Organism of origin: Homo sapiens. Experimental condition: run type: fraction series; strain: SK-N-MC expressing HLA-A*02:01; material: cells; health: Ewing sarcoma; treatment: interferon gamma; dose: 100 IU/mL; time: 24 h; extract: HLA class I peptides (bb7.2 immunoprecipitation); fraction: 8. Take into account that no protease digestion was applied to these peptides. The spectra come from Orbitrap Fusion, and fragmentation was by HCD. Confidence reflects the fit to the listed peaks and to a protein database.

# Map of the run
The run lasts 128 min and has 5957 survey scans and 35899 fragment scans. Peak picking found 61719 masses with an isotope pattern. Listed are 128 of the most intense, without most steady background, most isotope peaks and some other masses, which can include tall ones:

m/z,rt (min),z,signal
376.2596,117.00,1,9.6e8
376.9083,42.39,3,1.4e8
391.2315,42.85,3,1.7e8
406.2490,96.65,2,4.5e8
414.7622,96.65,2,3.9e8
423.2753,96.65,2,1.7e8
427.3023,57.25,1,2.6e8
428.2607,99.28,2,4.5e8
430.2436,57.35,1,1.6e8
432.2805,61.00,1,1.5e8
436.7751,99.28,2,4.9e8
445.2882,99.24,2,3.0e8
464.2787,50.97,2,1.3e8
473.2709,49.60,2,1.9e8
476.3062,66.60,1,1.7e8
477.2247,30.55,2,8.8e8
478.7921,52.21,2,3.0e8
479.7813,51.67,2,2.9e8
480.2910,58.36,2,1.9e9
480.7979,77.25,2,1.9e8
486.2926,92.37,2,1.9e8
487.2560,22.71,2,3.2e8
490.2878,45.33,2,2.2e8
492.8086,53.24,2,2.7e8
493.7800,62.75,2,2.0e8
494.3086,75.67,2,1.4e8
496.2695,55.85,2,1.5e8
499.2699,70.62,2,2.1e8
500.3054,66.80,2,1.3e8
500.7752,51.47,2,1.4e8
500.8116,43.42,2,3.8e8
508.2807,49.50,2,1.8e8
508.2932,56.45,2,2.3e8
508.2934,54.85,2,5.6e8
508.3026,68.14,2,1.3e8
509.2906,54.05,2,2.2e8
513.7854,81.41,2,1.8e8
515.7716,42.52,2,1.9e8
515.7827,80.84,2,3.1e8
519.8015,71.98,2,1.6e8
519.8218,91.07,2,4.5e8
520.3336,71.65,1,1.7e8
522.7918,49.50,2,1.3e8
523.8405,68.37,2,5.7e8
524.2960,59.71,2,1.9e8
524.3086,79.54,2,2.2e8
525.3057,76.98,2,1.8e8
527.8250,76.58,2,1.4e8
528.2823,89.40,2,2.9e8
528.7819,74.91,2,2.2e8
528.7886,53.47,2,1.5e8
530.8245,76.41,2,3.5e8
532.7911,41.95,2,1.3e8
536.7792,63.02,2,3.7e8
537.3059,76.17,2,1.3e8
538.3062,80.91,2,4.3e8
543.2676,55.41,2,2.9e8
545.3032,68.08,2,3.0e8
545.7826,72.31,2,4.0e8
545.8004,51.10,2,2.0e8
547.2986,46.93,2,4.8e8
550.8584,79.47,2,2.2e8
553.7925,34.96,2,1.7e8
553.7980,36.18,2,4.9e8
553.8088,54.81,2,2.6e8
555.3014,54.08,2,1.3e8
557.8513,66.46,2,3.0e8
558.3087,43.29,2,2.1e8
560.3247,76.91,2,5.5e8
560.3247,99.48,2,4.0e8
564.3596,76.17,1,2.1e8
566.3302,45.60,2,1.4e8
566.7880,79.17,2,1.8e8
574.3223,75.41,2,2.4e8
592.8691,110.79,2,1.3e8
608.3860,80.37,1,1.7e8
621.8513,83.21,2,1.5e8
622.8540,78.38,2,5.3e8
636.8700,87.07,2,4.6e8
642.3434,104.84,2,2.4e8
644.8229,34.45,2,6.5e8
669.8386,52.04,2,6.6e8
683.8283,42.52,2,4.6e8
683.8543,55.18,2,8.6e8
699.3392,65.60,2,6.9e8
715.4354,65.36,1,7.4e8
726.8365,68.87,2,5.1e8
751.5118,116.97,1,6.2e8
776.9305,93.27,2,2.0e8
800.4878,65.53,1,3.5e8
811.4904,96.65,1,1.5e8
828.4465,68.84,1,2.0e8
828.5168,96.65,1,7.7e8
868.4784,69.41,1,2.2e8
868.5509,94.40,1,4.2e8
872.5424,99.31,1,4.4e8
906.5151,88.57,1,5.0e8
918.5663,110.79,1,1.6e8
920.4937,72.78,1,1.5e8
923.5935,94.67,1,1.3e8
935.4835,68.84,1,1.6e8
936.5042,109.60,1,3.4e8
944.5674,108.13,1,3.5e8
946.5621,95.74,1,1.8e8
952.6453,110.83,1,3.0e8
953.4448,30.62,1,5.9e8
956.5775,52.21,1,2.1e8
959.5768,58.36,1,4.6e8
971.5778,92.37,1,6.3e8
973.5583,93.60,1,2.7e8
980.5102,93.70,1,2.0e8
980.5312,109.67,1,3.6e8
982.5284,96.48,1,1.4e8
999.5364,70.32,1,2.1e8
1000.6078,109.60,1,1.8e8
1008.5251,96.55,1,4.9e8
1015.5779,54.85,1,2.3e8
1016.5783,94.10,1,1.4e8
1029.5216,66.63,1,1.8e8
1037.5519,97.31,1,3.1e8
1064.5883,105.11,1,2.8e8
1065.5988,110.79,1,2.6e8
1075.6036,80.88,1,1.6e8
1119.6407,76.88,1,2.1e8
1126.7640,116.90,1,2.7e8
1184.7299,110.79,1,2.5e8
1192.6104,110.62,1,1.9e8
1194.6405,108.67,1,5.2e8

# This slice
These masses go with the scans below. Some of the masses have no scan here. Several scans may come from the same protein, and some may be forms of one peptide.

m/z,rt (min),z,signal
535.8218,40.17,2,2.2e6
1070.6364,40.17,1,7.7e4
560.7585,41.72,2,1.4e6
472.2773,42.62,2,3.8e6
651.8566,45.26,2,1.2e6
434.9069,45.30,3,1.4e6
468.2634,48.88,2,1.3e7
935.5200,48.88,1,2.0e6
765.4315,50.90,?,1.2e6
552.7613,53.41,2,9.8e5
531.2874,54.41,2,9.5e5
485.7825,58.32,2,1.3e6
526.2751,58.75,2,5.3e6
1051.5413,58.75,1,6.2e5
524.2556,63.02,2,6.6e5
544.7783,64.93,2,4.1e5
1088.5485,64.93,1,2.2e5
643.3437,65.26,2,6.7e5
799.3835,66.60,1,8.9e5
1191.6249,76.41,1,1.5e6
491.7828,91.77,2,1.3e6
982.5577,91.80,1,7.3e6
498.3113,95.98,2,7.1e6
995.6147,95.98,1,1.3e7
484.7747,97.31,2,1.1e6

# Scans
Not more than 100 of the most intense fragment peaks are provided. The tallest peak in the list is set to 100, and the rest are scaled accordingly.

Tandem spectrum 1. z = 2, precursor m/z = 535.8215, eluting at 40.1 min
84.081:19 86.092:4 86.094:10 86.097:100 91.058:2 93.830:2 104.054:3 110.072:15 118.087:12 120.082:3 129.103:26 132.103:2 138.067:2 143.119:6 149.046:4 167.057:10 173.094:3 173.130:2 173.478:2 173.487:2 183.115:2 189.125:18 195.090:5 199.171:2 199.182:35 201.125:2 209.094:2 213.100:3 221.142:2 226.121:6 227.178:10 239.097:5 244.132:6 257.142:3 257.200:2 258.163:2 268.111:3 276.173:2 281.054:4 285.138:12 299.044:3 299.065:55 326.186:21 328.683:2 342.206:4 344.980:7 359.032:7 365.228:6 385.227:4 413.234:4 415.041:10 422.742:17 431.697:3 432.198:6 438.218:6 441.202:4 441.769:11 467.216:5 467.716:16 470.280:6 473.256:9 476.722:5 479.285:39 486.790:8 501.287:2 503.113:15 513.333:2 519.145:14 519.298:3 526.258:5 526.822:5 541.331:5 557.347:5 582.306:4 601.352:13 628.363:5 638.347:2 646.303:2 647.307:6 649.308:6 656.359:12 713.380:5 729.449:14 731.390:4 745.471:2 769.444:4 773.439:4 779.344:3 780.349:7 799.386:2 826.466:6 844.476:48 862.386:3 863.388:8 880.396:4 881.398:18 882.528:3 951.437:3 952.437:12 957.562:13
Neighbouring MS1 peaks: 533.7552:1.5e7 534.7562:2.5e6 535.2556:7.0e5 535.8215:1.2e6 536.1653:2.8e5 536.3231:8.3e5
Identified fragments:
- y(1) +I, 132.103
- y(2) +G, 189.125
- y(3) +H, 326.186
- y(4) +F, 473.256
- y(5) +K, 601.352
- y(6) +K, 729.449
- y(6)^2+, 365.228
- y(7) +D, 844.476
- y(7)^2+, 422.742
- y(8) +L, 957.562
- y(8)^2+, 479.285
- b(2) +IL, 227.178
- b(3) +D, 342.206
- b(6) +KKF, 745.471
- b(7) +H, 882.528
- b(7)^2+, 441.769
- b(8)^2+ +G, 470.280
- y(7)-H2O, 826.466
- a(2), 199.182
- p-H2O^2+, 526.822
- int. HG, 195.090
- int. DK, 244.132
- int. FH-CO, 257.142
- int. KK, 257.200
- int. KF, 276.173
- int. FH, 285.138
- int. KFH, 413.234
- int. DKKF, 519.298
- int. KKFH, 541.331
- imm K-NH3, 84.081
- imm L/I, 86.097
- imm H, 110.072
- imm F, 120.082
Match: ILDKKFHGI (very high)
Protein: 26S proteasome non-ATPase regulatory subunit 11 (PSMD11, O00231)

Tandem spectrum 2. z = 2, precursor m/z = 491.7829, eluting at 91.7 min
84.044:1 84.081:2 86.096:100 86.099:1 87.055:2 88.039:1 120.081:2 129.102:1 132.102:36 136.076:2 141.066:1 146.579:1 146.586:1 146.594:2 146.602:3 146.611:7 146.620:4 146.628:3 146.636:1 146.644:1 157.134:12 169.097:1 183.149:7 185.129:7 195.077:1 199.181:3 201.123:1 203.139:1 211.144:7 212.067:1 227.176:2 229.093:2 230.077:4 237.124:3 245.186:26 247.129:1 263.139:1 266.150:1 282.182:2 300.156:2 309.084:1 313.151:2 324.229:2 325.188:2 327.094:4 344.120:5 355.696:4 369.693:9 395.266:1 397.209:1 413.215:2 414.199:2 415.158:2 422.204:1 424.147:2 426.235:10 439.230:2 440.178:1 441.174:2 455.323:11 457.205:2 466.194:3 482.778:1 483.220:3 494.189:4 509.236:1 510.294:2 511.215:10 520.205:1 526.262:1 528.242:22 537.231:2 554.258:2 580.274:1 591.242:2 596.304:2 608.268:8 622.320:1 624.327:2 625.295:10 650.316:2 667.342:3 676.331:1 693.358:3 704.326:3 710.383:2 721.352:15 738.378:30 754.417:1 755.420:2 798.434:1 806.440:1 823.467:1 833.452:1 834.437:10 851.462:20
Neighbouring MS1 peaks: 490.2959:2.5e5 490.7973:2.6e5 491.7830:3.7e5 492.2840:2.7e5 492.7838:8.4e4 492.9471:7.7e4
Identified fragments:
- y(1) +L, 132.102
- y(2) +L, 245.186
- y(4) +PL, 455.323
- y(7) +DNN, 798.434
- b(2) +AL, 185.129
- b(3) +D, 300.156
- b(4) +N, 414.199
- b(5) +N, 528.242
- b(6) +P, 625.295
- b(7) +L, 738.378
- b(8) +L, 851.462
- y(2)-H2O, 227.176
- b(5)-NH3, 511.215
- b(6)-NH3, 608.268
- b(7)-NH3, 721.352
- b(8)-H2O, 833.452
- b(8)-NH3, 834.437
- a(2), 157.134
- a(7), 710.383
- a(8), 823.467
- p-H2O^2+, 482.778
- int. PL-CO, 183.149
- int. PL, 211.144
- int. NN, 229.093
- int. DN, 230.077
- int. PLL, 324.229
- int. NPL, 325.188
- int. DNN, 344.120
- int. NNPL, 439.230
- int. DNNP, 441.174
- int. LDNN, 457.205
- imm L/I, 86.096
- imm N, 87.055
- imm D, 88.039
Match: ALDNNPLLL (very high)
Protein: Zinc fingers and homeoboxes protein 1 (ZHX1, Q9UKY1)

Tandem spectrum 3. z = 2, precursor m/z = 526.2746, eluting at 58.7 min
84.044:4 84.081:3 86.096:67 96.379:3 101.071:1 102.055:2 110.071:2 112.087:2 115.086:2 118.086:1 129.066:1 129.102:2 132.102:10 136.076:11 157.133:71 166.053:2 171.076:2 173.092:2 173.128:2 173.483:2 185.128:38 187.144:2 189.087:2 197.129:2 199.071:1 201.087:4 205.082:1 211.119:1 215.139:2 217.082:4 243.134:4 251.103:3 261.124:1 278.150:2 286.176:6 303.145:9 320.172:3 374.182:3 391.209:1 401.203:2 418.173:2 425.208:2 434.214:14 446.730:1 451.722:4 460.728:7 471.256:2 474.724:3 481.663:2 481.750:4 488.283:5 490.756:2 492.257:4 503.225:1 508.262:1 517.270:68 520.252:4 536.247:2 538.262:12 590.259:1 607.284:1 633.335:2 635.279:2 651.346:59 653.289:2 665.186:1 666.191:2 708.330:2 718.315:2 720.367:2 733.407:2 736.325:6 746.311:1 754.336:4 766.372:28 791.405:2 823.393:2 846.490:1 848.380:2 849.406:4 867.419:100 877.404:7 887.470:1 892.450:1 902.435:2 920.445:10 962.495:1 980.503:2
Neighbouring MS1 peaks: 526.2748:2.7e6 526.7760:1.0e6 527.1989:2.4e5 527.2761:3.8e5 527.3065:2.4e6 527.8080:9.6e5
Identified fragments:
- y(1) +L, 132.102
- y(4) +RAE, 488.283
- y(5) +Y, 651.346
- y(6) +D, 766.372
- y(7) +T, 867.419
- y(7)^2+, 434.214
- y(8) +L, 980.503
- y(8)^2+, 490.756
- b(2) +AL, 185.128
- b(3) +T, 286.176
- b(4) +D, 401.203
- b(6) +YR, 720.367
- b(7) +A, 791.405
- b(8) +E, 920.445
- b(8)^2+, 460.728
- y(2)-H2O, 243.134
- y(4)-NH3, 471.256
- y(5)-H2O, 633.335
- y(7)-H2O, 849.406
- y(7)-H2O^2+, 425.208
- y(8)-H2O, 962.495
- y(8)-H2O^2+, 481.750
- b(8)-H2O, 902.435
- b(8)-H2O^2+, 451.722
- a(2), 157.133
- a(8), 892.450
- p-H2O^2+, 517.270
- int. AE-CO, 173.092
- int. LT-CO, 187.144
- int. TD-CO, 189.087
- int. LT-H2O, 197.129
- int. TD-H2O, 199.071
- int. AE, 201.087
- int. LT, 215.139
- int. TD, 217.082
- int. YR, 320.172
- int. YRA, 391.209
- int. YRAE, 520.252
- int. TDYR, 536.247
- imm E-H2O, 84.044
- imm L/I, 86.096
- imm E, 102.055
- imm R-NH3, 112.087
- imm Y, 136.076
Match: ALTDYRAEL (very high)
Protein: 26S proteasome non-ATPase regulatory subunit 11 (PSMD11, O00231)

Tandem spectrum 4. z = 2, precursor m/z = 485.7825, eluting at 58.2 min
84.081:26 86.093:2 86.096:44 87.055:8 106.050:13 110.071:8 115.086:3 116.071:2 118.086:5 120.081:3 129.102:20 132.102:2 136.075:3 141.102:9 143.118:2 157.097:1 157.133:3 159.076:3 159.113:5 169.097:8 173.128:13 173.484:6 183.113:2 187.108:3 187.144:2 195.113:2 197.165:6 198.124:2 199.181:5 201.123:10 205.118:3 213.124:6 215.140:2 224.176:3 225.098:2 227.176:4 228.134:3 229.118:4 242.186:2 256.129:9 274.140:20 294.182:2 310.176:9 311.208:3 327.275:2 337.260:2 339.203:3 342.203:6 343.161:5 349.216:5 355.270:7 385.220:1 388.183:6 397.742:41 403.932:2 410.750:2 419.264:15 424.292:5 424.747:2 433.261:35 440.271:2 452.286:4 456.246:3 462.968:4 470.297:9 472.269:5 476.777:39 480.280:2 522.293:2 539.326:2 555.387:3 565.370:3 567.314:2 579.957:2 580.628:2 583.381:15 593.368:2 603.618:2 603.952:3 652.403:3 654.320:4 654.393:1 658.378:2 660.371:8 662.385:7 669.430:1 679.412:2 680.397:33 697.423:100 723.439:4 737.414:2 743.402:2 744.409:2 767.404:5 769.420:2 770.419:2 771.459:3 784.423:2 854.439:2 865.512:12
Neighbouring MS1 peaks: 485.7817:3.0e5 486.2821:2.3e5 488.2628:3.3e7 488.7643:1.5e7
Identified fragments:
- y(1) +S, 106.050
- y(3) +PA, 274.140
- y(4) +N, 388.183
- b(2) +KL, 242.186
- b(3) +L, 355.270
- b(4) +D, 470.297
- b(5) +L, 583.381
- b(6) +N, 697.423
- b(6)^2+, 349.216
- b(7)^2+ +P, 397.742
- b(8) +A, 865.512
- b(8)^2+, 433.261
- y(2)-H2O, 159.076
- y(3)-H2O, 256.129
- b(2)-H2O, 224.176
- b(3)-H2O, 337.260
- b(4)-H2O, 452.286
- b(5)-H2O, 565.370
- b(6)-H2O, 679.412
- b(6)-NH3, 680.397
- b(8)-NH3^2+, 424.747
- a(3), 327.275
- a(5), 555.387
- a(6), 669.430
- p-H2O^2+, 476.777
- int. PA-CO, 141.102
- int. PA, 169.097
- int. LL-CO, 199.181
- int. LD-CO, 201.123
- int. LL, 227.176
- int. LN, 228.134
- int. LD, 229.118
- int. LLD, 342.203
- int. DLN, 343.161
- int. LDLN, 456.246
- imm K-NH3, 84.081
- imm L/I, 86.096
- imm N, 87.055
Match: KLLDLNPAS (very high)
Protein: Cell division cycle 7-related protein kinase (CDC7, O00311)

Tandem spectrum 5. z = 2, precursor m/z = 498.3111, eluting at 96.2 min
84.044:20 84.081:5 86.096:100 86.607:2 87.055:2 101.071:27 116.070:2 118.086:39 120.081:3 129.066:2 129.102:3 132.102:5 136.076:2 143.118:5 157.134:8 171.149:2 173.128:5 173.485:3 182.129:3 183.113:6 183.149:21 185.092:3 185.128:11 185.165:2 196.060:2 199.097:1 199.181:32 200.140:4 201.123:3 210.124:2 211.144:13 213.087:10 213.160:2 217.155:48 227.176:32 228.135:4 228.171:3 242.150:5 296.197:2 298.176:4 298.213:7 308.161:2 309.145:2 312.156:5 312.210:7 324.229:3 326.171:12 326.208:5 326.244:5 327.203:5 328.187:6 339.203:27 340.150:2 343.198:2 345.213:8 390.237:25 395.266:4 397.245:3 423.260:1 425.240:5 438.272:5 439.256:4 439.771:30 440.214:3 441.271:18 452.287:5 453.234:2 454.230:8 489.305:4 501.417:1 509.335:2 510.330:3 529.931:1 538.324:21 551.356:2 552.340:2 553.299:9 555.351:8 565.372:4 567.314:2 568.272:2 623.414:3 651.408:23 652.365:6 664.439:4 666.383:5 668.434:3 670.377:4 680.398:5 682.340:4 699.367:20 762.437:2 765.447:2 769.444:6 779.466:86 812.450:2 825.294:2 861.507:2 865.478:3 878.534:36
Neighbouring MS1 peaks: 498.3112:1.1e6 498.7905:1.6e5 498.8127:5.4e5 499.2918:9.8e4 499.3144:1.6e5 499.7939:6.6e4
Identified fragments:
- y(1) +V, 118.086
- y(2) +V, 217.155
- y(3) +Q, 345.213
- y(5) +PI, 555.351
- y(6) +D, 670.377
- y(7) +V, 769.444
- b(2) +IL, 227.176
- b(3) +V, 326.244
- b(4) +D, 441.271
- b(5) +P, 538.324
- b(6) +I, 651.408
- b(7) +Q, 779.466
- b(8) +V, 878.534
- y(3)-H2O, 327.203
- y(3)-NH3, 328.187
- y(6)-H2O, 652.365
- b(4)-H2O, 423.260
- b(7)-NH3, 762.437
- b(8)-NH3, 861.507
- a(2), 199.181
- a(5), 510.330
- a(6), 623.414
- p-H2O^2+, 489.305
- int. PI-CO, 183.149
- int. DP-CO, 185.092
- int. LV-CO, 185.165
- int. QV-CO, 200.140
- int. PI, 211.144
- int. DP, 213.087
- int. LV, 213.160
- int. QV, 228.135
- int. IQ, 242.150
- int. VDP, 312.156
- int. DPI, 326.171
- int. PIQ, 339.203
- int. LVDP, 425.240
- int. PIQV, 438.272
- int. DPIQ, 454.230
- imm Q-NH3, 84.044
- imm L/I, 86.096
- imm Q, 101.071
Match: ILVDPIQVV (very high)
Protein: Diacylglycerol O-acyltransferase 1 (DGAT1, O75907)
Probable second peptide in the scan: ALIPDLNQI [z=2] - y(1) 132.102, b(2) 185.128, b(3) 298.213, b(4) 395.266, y(6) 699.367, y(7) 812.450, b(8) 865.478

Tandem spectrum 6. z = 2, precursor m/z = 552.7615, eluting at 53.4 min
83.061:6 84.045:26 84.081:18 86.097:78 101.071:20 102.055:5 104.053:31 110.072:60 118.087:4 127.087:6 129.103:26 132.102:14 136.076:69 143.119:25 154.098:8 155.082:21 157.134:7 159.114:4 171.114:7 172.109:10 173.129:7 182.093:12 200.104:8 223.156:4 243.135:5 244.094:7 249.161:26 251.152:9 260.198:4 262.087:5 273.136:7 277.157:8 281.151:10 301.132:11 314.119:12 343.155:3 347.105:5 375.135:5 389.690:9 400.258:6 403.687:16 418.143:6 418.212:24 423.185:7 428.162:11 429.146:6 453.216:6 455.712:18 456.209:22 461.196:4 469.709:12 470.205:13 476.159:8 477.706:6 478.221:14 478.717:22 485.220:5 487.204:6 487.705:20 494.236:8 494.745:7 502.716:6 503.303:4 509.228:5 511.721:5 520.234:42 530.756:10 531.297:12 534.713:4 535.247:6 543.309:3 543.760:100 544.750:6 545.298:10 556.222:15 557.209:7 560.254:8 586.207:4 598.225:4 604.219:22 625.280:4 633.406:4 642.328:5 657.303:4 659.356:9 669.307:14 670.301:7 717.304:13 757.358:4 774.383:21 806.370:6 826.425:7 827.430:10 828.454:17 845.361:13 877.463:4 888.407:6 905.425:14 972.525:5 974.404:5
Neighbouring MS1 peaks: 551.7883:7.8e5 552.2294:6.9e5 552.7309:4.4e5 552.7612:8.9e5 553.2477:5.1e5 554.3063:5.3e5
Identified fragments:
- y(1) +V, 118.087
- y(2) +Y, 281.151
- y(3) +H, 418.212
- y(4) +L, 531.297
- y(5) +Q, 659.356
- y(6) +D, 774.383
- y(7) +M, 905.425
- y(7)^2+, 453.216
- b(2) +QA, 200.104
- y(5)-NH3, 642.328
- y(6)-NH3, 757.358
- b(2)-H2O, 182.093
- b(3)-NH3, 314.119
- b(4)-H2O, 428.162
- b(4)-NH3, 429.146
- b(5)-H2O, 556.222
- b(5)-NH3, 557.209
- b(6)-H2O, 669.307
- b(7)-H2O, 806.370
- b(7)-H2O^2+, 403.687
- b(8)-H2O^2+, 485.220
- a(1), 101.071
- a(2), 172.109
- p-H2O^2+, 543.760
- int. LH-CO, 223.156
- int. DQ, 244.094
- int. LH, 251.152
- int. HY-CO, 273.136
- int. HY, 301.132
- int. MDQ, 375.135
- int. DQLH, 494.236
- imm Q-NH3, 84.045
- imm L/I, 86.097
- imm M, 104.053
- imm H, 110.072
- imm Y, 136.076
Match: QAMDQLHYV (very high)
Protein: Guanylate-binding protein 2 (GBP2, P32456)

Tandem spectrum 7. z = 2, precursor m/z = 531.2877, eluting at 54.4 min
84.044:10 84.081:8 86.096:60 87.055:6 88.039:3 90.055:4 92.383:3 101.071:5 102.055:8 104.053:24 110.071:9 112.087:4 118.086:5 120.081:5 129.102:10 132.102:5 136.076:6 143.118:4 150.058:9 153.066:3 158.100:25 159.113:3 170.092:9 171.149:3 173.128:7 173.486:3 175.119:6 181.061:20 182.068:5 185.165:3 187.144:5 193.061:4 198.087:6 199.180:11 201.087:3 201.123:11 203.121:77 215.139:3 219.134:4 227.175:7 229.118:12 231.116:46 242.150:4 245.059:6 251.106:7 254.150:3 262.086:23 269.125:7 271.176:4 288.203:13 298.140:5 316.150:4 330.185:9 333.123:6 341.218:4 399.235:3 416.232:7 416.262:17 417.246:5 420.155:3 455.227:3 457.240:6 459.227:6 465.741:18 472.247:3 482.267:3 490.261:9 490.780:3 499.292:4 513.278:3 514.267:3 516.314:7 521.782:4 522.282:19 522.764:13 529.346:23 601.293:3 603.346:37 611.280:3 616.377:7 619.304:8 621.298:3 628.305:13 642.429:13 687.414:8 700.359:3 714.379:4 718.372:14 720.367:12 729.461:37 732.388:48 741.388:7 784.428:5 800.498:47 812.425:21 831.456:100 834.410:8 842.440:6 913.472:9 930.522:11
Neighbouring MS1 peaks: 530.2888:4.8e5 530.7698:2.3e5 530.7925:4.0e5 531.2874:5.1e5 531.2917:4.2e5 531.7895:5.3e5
Identified fragments:
- y(1) +I, 132.102
- y(2) +R, 288.203
- y(3) +E, 417.246
- y(4) +V, 516.314
- y(5) +S, 603.346
- y(6) +E, 732.388
- y(7) +V, 831.456
- y(7)^2+, 416.232
- y(8) +V, 930.522
- b(2) +MV, 231.116
- b(3) +V, 330.185
- b(4) +E, 459.227
- b(8)^2+, 465.741
- y(2)-NH3, 271.176
- y(3)-H2O, 399.235
- y(4)-NH3, 499.292
- y(6)-H2O, 714.379
- a(2), 203.121
- p-H2O^2+, 522.282
- int. VE-CO, 201.123
- int. VE, 229.118
- int. VES-H2O, 298.140
- int. VES, 316.150
- imm E-H2O, 84.044
- imm L/I, 86.096
- imm E, 102.055
- imm M, 104.053
- imm R-NH3, 112.087
Match: MVVESVERI (very high)
Protein: NGFI-A-binding protein 2 (NAB2, Q15742)
Probable second peptide in the scan: NM[Oxidation]ASLIQRI [z=2] - b(2) 262.086, b(3) 333.123, y(3) 416.262, b(4) 420.155, y(4) 529.346, y(5) 642.429, y(6) 729.461, y(7) 800.498

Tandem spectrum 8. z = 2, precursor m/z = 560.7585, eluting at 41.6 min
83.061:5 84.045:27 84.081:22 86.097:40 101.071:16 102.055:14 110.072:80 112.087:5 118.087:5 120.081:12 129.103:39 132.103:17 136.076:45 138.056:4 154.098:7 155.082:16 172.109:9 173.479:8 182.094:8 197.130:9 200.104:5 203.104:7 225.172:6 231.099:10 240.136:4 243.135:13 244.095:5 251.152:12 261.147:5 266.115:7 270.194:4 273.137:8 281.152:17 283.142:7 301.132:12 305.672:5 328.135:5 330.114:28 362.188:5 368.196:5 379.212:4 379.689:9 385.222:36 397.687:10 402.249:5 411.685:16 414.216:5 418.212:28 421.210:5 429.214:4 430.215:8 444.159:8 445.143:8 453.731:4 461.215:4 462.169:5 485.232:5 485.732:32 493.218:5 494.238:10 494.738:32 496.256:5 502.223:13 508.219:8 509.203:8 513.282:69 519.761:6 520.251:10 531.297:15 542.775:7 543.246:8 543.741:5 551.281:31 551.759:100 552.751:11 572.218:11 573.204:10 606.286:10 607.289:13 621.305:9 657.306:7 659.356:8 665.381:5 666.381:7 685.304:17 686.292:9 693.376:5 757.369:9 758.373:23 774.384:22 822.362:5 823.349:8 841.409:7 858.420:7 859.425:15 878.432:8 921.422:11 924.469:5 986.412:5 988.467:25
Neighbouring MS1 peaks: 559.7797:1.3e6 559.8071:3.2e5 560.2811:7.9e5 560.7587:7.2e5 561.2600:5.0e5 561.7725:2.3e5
Relative to scan 6, this peptide measures about 15.99 Da heavier. Recurring here: that scan's b(2), y(1), y(2), y(3), y(4), y(5) and y(6). Shifted by that mass, divided by the ion's charge: scan 6's y(7) to 921.422, y(7)^2+ to 461.215.
Identified fragments:
- y(1) +V, 118.087
- y(2) +Y, 281.152
- y(3) +H, 418.212
- y(4) +L, 531.297
- y(5) +Q, 659.356
- y(6) +D, 774.384
- y(7) +M[Oxidation], 921.422
- y(7)^2+, 461.215
- b(2) +QA, 200.104
- b(4) +M[Oxidation]D, 462.169
- b(8)^2+, 502.223
- y(7)-CH4SO^2+, 429.214
- b(2)-H2O, 182.094
- b(3)-CH4SO, 283.142
- b(3)-NH3, 330.114
- b(4)-H2O, 444.159
- b(4)-NH3, 445.143
- b(5)-H2O, 572.218
- b(5)-NH3, 573.204
- b(6)-H2O, 685.304
- b(6)-NH3, 686.292
- b(7)-H2O, 822.362
- b(7)-NH3, 823.349
- b(7)-H2O^2+, 411.685
- b(8)-NH3, 986.412
- b(8)-H2O^2+, 493.218
- a(1), 101.071
- a(2), 172.109
- p-H2O^2+, 551.759
- int. DQ, 244.095
- int. LH, 251.152
- int. HY-CO, 273.137
- int. HY, 301.132
- int. QLH, 379.212
- int. LHY, 414.216
- int. DQLH, 494.238
- imm Q-NH3, 84.045
- imm L/I, 86.097
- imm H, 110.072
- imm Y, 136.076
Match: QAM[Oxidation]DQLHYV (very high)
Protein: Guanylate-binding protein 2 (GBP2, P32456)
Probable second peptide in the scan: RLDQPM[Oxidation]TEI [z=2] - y(1) 132.103, y(2) 261.147, b(2) 270.194, b(3) 385.222, b(4) 513.282, y(5) 606.286, b(6) 757.369, b(7) 858.420

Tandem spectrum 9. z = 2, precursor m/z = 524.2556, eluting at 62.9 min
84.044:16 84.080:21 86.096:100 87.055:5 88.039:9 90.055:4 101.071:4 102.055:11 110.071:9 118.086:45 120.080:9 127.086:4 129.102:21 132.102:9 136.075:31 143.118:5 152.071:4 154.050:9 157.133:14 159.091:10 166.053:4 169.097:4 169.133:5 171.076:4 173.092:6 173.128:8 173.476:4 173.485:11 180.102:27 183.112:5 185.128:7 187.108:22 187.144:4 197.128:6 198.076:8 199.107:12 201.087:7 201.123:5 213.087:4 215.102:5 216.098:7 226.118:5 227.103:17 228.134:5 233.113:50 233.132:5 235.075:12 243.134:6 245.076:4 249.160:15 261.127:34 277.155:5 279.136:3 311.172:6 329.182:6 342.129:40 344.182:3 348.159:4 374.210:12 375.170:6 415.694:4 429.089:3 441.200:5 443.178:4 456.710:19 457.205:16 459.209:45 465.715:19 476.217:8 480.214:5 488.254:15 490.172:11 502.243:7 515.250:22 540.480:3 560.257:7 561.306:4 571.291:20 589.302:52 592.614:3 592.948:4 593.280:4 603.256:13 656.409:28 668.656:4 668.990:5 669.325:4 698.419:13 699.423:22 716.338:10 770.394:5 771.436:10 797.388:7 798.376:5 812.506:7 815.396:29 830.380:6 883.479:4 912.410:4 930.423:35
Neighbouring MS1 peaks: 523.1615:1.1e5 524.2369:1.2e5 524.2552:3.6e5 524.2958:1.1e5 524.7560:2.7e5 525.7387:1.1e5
Identified fragments:
- y(1) +V, 118.086
- y(2) +D, 233.113
- y(4) +PE, 459.209
- y(5) +T, 560.257
- b(2) +IM[Oxidation], 261.127
- b(3) +L, 374.210
- b(4) +N, 488.254
- b(5) +T, 589.302
- b(7) +PE, 815.396
- b(8) +D, 930.423
- y(2)-H2O, 215.102
- y(4)-H2O, 441.200
- b(2)-CH4SO, 197.128
- b(5)-H2O, 571.291
- b(6)-NH3, 669.325
- b(7)-H2O, 797.388
- b(7)-NH3, 798.376
- b(8)-H2O, 912.410
- a(2), 233.132
- a(5), 561.306
- p-H2O^2+, 515.250
- int. TP, 199.107
- int. NT, 216.098
- int. PE, 227.103
- int. LN, 228.134
- int. ED, 245.076
- int. LNT-H2O, 311.172
- int. LNT, 329.182
- int. PED, 342.129
- int. M[Oxidation]LN, 375.170
- int. TPED, 443.178
- int. M[Oxidation]LNT, 476.217
- imm E-H2O, 84.044
- imm L/I, 86.096
- imm N, 87.055
- imm D, 88.039
- imm E, 102.055
Match: IM[Oxidation]LNTPEDV (very high)
Protein: 26S proteasome non-ATPase regulatory subunit 11 (PSMD11, O00231)

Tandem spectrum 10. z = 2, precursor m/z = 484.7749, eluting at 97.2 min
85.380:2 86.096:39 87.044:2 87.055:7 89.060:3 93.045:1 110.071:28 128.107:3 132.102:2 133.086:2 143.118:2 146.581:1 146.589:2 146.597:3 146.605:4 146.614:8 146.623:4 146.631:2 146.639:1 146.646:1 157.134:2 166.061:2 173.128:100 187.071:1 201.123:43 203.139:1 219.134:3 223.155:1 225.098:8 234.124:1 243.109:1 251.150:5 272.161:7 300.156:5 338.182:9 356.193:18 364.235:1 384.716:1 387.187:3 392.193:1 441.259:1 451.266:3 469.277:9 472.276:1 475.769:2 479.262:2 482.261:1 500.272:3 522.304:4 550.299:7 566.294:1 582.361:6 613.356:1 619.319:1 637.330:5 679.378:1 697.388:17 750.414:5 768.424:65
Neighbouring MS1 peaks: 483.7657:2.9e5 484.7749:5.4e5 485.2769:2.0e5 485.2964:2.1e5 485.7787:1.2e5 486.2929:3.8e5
Identified fragments:
- y(1) +I, 132.102
- y(2) +S, 219.134
- y(3) +H, 356.193
- y(4) +L, 469.277
- y(5) +I, 582.361
- y(6) +D, 697.388
- b(3) +ASI, 272.161
- b(4) +D, 387.187
- b(5) +I, 500.272
- b(6) +L, 613.356
- b(7) +H, 750.414
- y(2)-H2O, 201.123
- y(3)-H2O, 338.182
- y(4)-H2O, 451.266
- y(6)-H2O, 679.378
- b(5)-H2O, 482.261
- a(5), 472.276
- p-H2O^2+, 475.769
- int. LH-CO, 223.155
- int. HS, 225.098
- int. LH, 251.150
- int. ILH, 364.235
- int. DILH, 479.262
- imm L/I, 86.096
- imm H, 110.071
Match: ASIDILHSI (moderate) / TVADITVHI (very low) / LSGEIILHS (very low)
Protein: 26S proteasome non-ATPase regulatory subunit 11 (PSMD11, O00231), if the peptide is right

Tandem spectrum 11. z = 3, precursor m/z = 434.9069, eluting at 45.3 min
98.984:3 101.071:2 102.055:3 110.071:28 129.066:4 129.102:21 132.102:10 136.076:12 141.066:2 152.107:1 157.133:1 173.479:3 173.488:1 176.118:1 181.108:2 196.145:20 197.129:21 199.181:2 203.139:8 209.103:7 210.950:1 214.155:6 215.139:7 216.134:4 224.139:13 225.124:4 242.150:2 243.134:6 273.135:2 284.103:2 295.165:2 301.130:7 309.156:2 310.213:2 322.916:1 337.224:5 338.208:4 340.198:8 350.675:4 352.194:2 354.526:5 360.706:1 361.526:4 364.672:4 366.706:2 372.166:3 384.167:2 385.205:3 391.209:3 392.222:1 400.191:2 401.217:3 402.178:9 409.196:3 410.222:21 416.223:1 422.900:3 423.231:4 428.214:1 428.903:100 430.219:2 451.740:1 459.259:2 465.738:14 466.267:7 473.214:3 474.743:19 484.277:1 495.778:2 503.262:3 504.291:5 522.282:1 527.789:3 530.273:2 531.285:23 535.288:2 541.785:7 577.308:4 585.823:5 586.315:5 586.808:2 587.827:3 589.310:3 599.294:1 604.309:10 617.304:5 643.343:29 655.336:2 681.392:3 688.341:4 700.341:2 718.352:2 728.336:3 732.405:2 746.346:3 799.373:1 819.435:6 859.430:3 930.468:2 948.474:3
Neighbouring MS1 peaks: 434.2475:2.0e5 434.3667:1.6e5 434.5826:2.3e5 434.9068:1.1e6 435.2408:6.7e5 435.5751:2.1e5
Identified fragments:
- y(1) +L, 132.102
- y(2) +A, 203.139
- y(3) +H, 340.198
- y(4) +Y, 503.262
- y(5) +T, 604.309
- y(6) +K, 732.405
- y(6)^2+, 366.706
- y(7) +S, 819.435
- y(7)^2+, 410.222
- y(8) +E, 948.474
- y(8)^2+, 474.743
- y(9)^2+ +L, 531.285
- y(9)^3+, 354.526
- y(10)^2+ +L, 587.827
- y(10)^3+, 392.222
- b(2) +QL, 242.150
- b(4) +LE, 484.277
- b(10)^2+, 586.315
- y(7)-H2O^2+, 401.217
- y(8)-H2O, 930.468
- y(8)-H2O^2+, 465.738
- y(9)-H2O^2+, 522.282
- b(2)-H2O, 224.139
- b(2)-NH3, 225.124
- b(3)-H2O, 337.224
- b(3)-NH3, 338.208
- b(4)-H2O, 466.267
- b(6)-H2O, 681.392
- b(9)-H2O^2+, 541.785
- b(10)-H2O^2+, 577.308
- a(1), 101.071
- a(2), 214.155
- p-H2O^3+, 428.903
- int. HA-CO, 181.108
- int. HA, 209.103
- int. LE-CO, 215.139
- int. SK, 216.134
- int. LE, 243.134
- int. YH-CO, 273.135
- int. YH, 301.130
- int. YHA, 372.166
- int. TYH-H2O, 384.167
- int. TYH, 402.178
- int. TYHA, 473.214
- int. KTYH, 530.273
- imm E, 102.055
- imm H, 110.071
- imm Y, 136.076
Match: QLLESKTYHAL (very high)
Protein: 26S proteasome non-ATPase regulatory subunit 11 (PSMD11, O00231)

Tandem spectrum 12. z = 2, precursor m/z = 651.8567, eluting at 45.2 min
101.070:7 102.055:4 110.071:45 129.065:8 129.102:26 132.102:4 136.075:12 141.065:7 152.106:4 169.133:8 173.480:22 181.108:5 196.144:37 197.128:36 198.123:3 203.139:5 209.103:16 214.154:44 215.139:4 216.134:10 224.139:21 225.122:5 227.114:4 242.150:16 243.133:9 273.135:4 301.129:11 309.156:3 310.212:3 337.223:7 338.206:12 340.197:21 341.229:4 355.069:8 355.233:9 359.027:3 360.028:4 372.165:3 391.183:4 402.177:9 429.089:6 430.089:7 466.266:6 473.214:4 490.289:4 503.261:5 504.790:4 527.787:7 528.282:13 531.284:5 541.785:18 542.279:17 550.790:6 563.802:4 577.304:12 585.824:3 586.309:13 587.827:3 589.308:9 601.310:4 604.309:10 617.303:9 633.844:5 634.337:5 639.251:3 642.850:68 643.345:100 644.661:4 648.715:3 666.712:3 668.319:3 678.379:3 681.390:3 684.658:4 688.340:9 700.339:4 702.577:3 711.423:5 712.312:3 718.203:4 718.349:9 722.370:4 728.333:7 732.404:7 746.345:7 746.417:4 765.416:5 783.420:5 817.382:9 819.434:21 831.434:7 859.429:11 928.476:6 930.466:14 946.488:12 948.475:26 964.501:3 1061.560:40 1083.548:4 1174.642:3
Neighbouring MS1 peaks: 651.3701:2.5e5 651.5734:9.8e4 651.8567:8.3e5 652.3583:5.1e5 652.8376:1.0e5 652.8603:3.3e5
The same neutral mass as scan 11, at another charge and at about the same time. The peaks in common include that scan's y(3), y(4), y(5), y(6), y(7), y(8), y(9)^2+ and y(10)^2+.
Identified fragments:
- y(1) +L, 132.102
- y(2) +A, 203.139
- y(3) +H, 340.197
- y(4) +Y, 503.261
- y(5) +T, 604.309
- y(6) +K, 732.404
- y(7) +S, 819.434
- y(8) +E, 948.475
- y(9) +L, 1061.560
- y(9)^2+, 531.284
- y(10) +L, 1174.642
- y(10)^2+, 587.827
- b(2) +QL, 242.150
- b(3) +L, 355.233
- b(9)^2+, 550.790
- b(10)^2+ +A, 586.309
- y(8)-H2O, 930.466
- b(2)-H2O, 224.139
- b(2)-NH3, 225.122
- b(3)-H2O, 337.223
- b(3)-NH3, 338.206
- b(4)-H2O, 466.266
- b(6)-H2O, 681.390
- b(7)-NH3, 783.420
- b(8)-NH3, 946.488
- b(9)-NH3, 1083.548
- b(9)-H2O^2+, 541.785
- b(9)-NH3^2+, 542.279
- b(10)-H2O^2+, 577.304
- a(1), 101.070
- a(2), 214.154
- p-H2O^2+, 642.850
- p-NH3^2+, 643.345
- int. HA-CO, 181.108
- int. SK-H2O, 198.123
- int. HA, 209.103
- int. LE-CO, 215.139
- int. SK, 216.134
- int. LE, 243.133
- int. YH-CO, 273.135
- int. YH, 301.129
- int. YHA, 372.165
- int. TYH, 402.177
- int. TYHA, 473.214
- imm E, 102.055
- imm H, 110.071
- imm Y, 136.075
Match: QLLESKTYHAL (very high)
Protein: 26S proteasome non-ATPase regulatory subunit 11 (PSMD11, O00231)

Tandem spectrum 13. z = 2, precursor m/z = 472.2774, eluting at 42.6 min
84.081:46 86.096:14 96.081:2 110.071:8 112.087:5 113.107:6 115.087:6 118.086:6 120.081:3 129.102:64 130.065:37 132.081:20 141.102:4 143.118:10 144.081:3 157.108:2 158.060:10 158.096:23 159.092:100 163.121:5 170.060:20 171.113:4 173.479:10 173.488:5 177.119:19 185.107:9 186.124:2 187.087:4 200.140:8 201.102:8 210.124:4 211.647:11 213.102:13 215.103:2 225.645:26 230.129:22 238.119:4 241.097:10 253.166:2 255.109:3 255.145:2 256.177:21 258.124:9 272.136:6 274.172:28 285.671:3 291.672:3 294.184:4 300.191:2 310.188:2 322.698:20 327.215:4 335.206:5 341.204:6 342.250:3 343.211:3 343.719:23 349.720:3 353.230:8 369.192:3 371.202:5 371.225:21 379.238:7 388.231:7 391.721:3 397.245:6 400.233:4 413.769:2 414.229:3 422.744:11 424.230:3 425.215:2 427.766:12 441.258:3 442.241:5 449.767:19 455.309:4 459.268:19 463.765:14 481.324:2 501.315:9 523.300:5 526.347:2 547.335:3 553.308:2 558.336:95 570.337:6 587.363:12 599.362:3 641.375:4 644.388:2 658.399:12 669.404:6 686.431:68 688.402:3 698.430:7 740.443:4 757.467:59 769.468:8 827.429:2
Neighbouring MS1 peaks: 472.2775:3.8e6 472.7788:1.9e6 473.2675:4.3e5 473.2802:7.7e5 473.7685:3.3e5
Identified fragments:
- y(1) +V, 118.086
- y(3) +RN, 388.231
- y(4) +I, 501.315
- y(5) +G, 558.336
- y(6) +K, 686.431
- y(6)^2+, 343.719
- y(7) +A, 757.467
- y(7)^2+, 379.238
- b(2) +WA, 258.124
- y(2)-NH3, 215.103
- y(3)-NH3, 371.202
- y(6)-NH3, 669.404
- y(6)-NH3^2+, 335.206
- y(7)-NH3, 740.443
- b(3)-NH3, 369.192
- a(2), 230.129
- p-NH3^2+, 463.765
- int. GIR, 327.215
- int. GIRN, 441.258
- int. KGIR, 455.309
- imm K-NH3, 84.081
- imm L/I, 86.096
- imm R-NH3, 112.087
- imm W, 159.092
Match: WAKGIRNV (very high)
Protein: Large ribosomal subunit protein eL31 (RPL31, P62899)

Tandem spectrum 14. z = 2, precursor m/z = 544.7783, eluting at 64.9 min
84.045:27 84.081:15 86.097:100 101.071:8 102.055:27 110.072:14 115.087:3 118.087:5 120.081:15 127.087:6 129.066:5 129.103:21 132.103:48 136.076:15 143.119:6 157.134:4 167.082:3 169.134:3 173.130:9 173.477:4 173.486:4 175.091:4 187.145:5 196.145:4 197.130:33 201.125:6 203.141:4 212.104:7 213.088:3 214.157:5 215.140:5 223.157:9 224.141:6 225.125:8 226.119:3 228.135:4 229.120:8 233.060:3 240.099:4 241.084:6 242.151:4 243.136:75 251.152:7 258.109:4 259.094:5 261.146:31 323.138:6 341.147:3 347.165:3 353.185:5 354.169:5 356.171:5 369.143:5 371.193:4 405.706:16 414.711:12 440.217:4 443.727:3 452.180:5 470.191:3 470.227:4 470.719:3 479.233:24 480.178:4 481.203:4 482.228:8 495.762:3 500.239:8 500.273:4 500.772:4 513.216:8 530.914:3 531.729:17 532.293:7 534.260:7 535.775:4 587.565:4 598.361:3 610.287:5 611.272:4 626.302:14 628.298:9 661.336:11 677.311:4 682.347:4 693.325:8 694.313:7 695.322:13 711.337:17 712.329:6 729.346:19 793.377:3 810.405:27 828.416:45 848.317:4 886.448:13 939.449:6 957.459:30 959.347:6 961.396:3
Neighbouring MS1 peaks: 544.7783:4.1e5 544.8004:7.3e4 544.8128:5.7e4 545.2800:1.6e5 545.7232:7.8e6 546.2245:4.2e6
Identified fragments:
- y(1) +L, 132.103
- y(2) +E, 261.146
- b(2) +QL, 242.151
- b(3) +E, 371.193
- b(4) +E, 500.239
- b(5) +Q, 628.298
- b(6) +T, 729.346
- b(7) +V, 828.416
- b(8) +E, 957.459
- y(2)-H2O, 243.136
- b(2)-H2O, 224.141
- b(2)-NH3, 225.125
- b(3)-H2O, 353.185
- b(3)-NH3, 354.169
- b(4)-H2O, 482.228
- b(5)-H2O, 610.287
- b(5)-NH3, 611.272
- b(6)-H2O, 711.337
- b(7)-H2O, 810.405
- b(8)-H2O, 939.449
- a(1), 101.071
- a(2), 214.157
- p-H2O^2+, 535.775
- int. TV-CO, 173.130
- int. TV, 201.125
- int. VE, 229.120
- int. EQ-H2O, 240.099
- int. EE-H2O, 241.084
- int. EQ, 258.109
- int. EE, 259.094
- imm E-H2O, 84.045
- imm L/I, 86.097
- imm E, 102.055
Match: QLEEQTVEL (very high)
Protein: DNA repair protein RAD50 (RAD50, Q92878)

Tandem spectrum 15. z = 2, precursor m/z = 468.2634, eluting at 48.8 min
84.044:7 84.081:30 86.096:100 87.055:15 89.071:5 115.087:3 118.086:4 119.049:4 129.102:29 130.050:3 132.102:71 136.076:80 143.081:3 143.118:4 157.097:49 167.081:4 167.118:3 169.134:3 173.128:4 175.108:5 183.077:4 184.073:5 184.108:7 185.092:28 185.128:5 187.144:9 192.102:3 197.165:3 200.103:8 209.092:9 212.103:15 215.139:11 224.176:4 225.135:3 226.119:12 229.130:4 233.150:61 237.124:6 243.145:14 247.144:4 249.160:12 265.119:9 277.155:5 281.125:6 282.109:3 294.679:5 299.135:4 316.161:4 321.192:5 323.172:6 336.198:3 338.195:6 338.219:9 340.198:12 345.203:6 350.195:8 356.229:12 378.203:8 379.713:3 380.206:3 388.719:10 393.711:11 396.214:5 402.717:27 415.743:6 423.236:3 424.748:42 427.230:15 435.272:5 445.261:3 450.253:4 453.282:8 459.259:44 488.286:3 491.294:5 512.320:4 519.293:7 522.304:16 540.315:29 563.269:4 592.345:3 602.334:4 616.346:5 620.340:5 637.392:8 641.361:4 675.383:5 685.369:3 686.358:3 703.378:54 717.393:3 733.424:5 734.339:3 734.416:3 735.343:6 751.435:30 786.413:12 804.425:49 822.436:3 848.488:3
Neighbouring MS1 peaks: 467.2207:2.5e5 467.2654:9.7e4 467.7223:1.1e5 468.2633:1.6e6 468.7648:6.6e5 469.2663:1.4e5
Identified fragments:
- y(1) +L, 132.102
- y(2) +T, 233.150
- y(3) +Y, 396.214
- y(5) +KL, 637.392
- y(6) +N, 751.435
- y(7) +P, 848.488
- y(7)^2+, 424.748
- b(2) +SP, 185.092
- b(3) +N, 299.135
- b(4) +K, 427.230
- b(5) +L, 540.315
- b(6) +Y, 703.378
- b(7) +T, 804.425
- b(7)^2+, 402.717
- y(2)-H2O, 215.139
- y(3)-H2O, 378.203
- y(6)-H2O, 733.424
- y(7)-H2O^2+, 415.743
- b(2)-H2O, 167.081
- b(3)-H2O, 281.125
- b(3)-NH3, 282.109
- b(5)-H2O, 522.304
- b(6)-H2O, 685.369
- b(6)-NH3, 686.358
- b(7)-H2O, 786.413
- b(7)-H2O^2+, 393.711
- a(2), 157.097
- a(5), 512.320
- a(6), 675.383
- p-H2O^2+, 459.259
- int. PN-CO, 184.108
- int. PN, 212.103
- int. YT-CO, 237.124
- int. NK, 243.145
- int. LY-CO, 249.160
- int. YT, 265.119
- int. LY, 277.155
- int. PNK, 340.198
- int. NKL, 356.229
- int. PNKL, 453.282
- int. NKLY, 519.293
- int. PNKLY, 616.346
- int. PNKLYT, 717.393
- imm K-NH3, 84.081
- imm L/I, 86.096
- imm N, 87.055
- imm Y, 136.076
Match: SPNKLYTL (very high)
Protein: Large ribosomal subunit protein eL31 (RPL31, P62899)

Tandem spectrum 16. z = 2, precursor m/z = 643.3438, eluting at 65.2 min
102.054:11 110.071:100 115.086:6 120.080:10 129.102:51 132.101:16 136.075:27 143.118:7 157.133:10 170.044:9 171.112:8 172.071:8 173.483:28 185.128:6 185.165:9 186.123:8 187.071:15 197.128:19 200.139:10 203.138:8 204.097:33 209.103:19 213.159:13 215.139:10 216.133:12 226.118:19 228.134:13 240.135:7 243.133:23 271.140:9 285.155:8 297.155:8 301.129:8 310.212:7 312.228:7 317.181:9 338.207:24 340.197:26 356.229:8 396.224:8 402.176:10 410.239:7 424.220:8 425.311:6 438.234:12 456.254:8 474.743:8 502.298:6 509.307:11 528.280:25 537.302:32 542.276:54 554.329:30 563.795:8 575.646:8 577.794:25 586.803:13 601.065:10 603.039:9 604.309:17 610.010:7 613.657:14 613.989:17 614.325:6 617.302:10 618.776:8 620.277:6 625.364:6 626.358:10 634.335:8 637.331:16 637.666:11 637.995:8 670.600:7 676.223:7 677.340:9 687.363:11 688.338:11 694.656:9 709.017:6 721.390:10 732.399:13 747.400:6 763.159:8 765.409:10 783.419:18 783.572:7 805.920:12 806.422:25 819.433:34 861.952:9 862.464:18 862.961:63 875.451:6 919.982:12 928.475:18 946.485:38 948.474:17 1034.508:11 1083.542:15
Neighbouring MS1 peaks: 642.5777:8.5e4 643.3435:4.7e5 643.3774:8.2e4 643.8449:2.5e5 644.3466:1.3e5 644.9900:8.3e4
Relative to scan 12, the neutral mass is about 17.03 Da lighter. Shared peaks include that scan's y(1), y(2), y(3), y(5), y(6), y(7) and y(8). Moved by the same mass, divided by the ion's charge: scan 12's b(3) to 338.207, b(9)^2+ to 542.276, b(10)^2+ to 577.794.
Identified fragments:
- y(1) +L, 132.101
- y(2) +A, 203.138
- y(3) +H, 340.197
- y(5) +TY, 604.309
- y(6) +K, 732.399
- y(7) +S, 819.433
- y(8) +E, 948.474
- y(8)^2+, 474.743
- b(3) +[Gln->pyro-Glu]-QLL, 338.207
- b(7), 783.419
- b(8) +Y, 946.485
- b(9) +H, 1083.542
- b(9)^2+, 542.276
- b(10)^2+ +A, 577.794
- y(2)-H2O, 185.128
- b(7)-H2O, 765.409
- b(8)-H2O, 928.475
- a(2), 197.128
- a(3), 310.212
- p-H2O^2+, 634.335
- int. SKT, 317.181
- int. TYH, 402.176
- imm E, 102.054
- imm H, 110.071
- imm Y, 136.075
Match: [Gln->pyro-Glu]-QLLESKTYHAL (very high)
Protein: 26S proteasome non-ATPase regulatory subunit 11 (PSMD11, O00231)

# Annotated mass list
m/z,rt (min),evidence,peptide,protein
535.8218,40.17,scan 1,ILDKKFHGI,PSMD11
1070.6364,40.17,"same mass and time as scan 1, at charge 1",ILDKKFHGI,PSMD11
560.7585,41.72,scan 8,QAM[Oxidation]DQLHYV,GBP2
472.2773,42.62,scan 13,WAKGIRNV,RPL31
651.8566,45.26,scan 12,QLLESKTYHAL,PSMD11
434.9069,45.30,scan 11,QLLESKTYHAL,PSMD11
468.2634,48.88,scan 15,SPNKLYTL,RPL31
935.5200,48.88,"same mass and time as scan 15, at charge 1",SPNKLYTL,RPL31
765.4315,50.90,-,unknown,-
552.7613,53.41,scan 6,QAMDQLHYV,GBP2
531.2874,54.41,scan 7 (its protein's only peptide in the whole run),MVVESVERI,NAB2 (rests on one peptide)
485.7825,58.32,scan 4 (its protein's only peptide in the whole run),KLLDLNPAS,CDC7 (rests on one peptide)
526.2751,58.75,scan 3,ALTDYRAEL,PSMD11
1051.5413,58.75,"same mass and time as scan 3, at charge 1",ALTDYRAEL,PSMD11
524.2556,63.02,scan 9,IM[Oxidation]LNTPEDV,PSMD11
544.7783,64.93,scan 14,QLEEQTVEL,RAD50
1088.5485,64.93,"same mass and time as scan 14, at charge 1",QLEEQTVEL,RAD50
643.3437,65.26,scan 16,[Gln->pyro-Glu]-QLLESKTYHAL,PSMD11
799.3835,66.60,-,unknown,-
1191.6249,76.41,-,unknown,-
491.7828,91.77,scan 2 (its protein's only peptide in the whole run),ALDNNPLLL,ZHX1 (rests on one peptide)
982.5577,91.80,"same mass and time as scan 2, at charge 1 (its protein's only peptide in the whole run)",ALDNNPLLL,ZHX1 (rests on one peptide)
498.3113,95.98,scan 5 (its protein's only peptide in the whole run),ILVDPIQVV,DGAT1 (rests on one peptide)
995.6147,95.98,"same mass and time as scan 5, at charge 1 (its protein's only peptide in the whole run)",ILVDPIQVV,DGAT1 (rests on one peptide)
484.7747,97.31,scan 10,ASIDILHSI (uncertain),"PSMD11, if the peptide is right"

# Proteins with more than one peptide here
- Scans 1, 3, 9, 11, 12 and 16: 4 peptides of 26S proteasome non-ATPase regulatory subunit 11 (PSMD11, O00231). These scans cover residues 170-180, 259-267, 305-313 and 369-377 of its 422 residues. Scan 10 may belong here too.
- Scans 13 and 15: 2 peptides of Large ribosomal subunit protein eL31 (RPL31, P62899). These scans cover residues 73-80 and 98-105 of its 125 residues.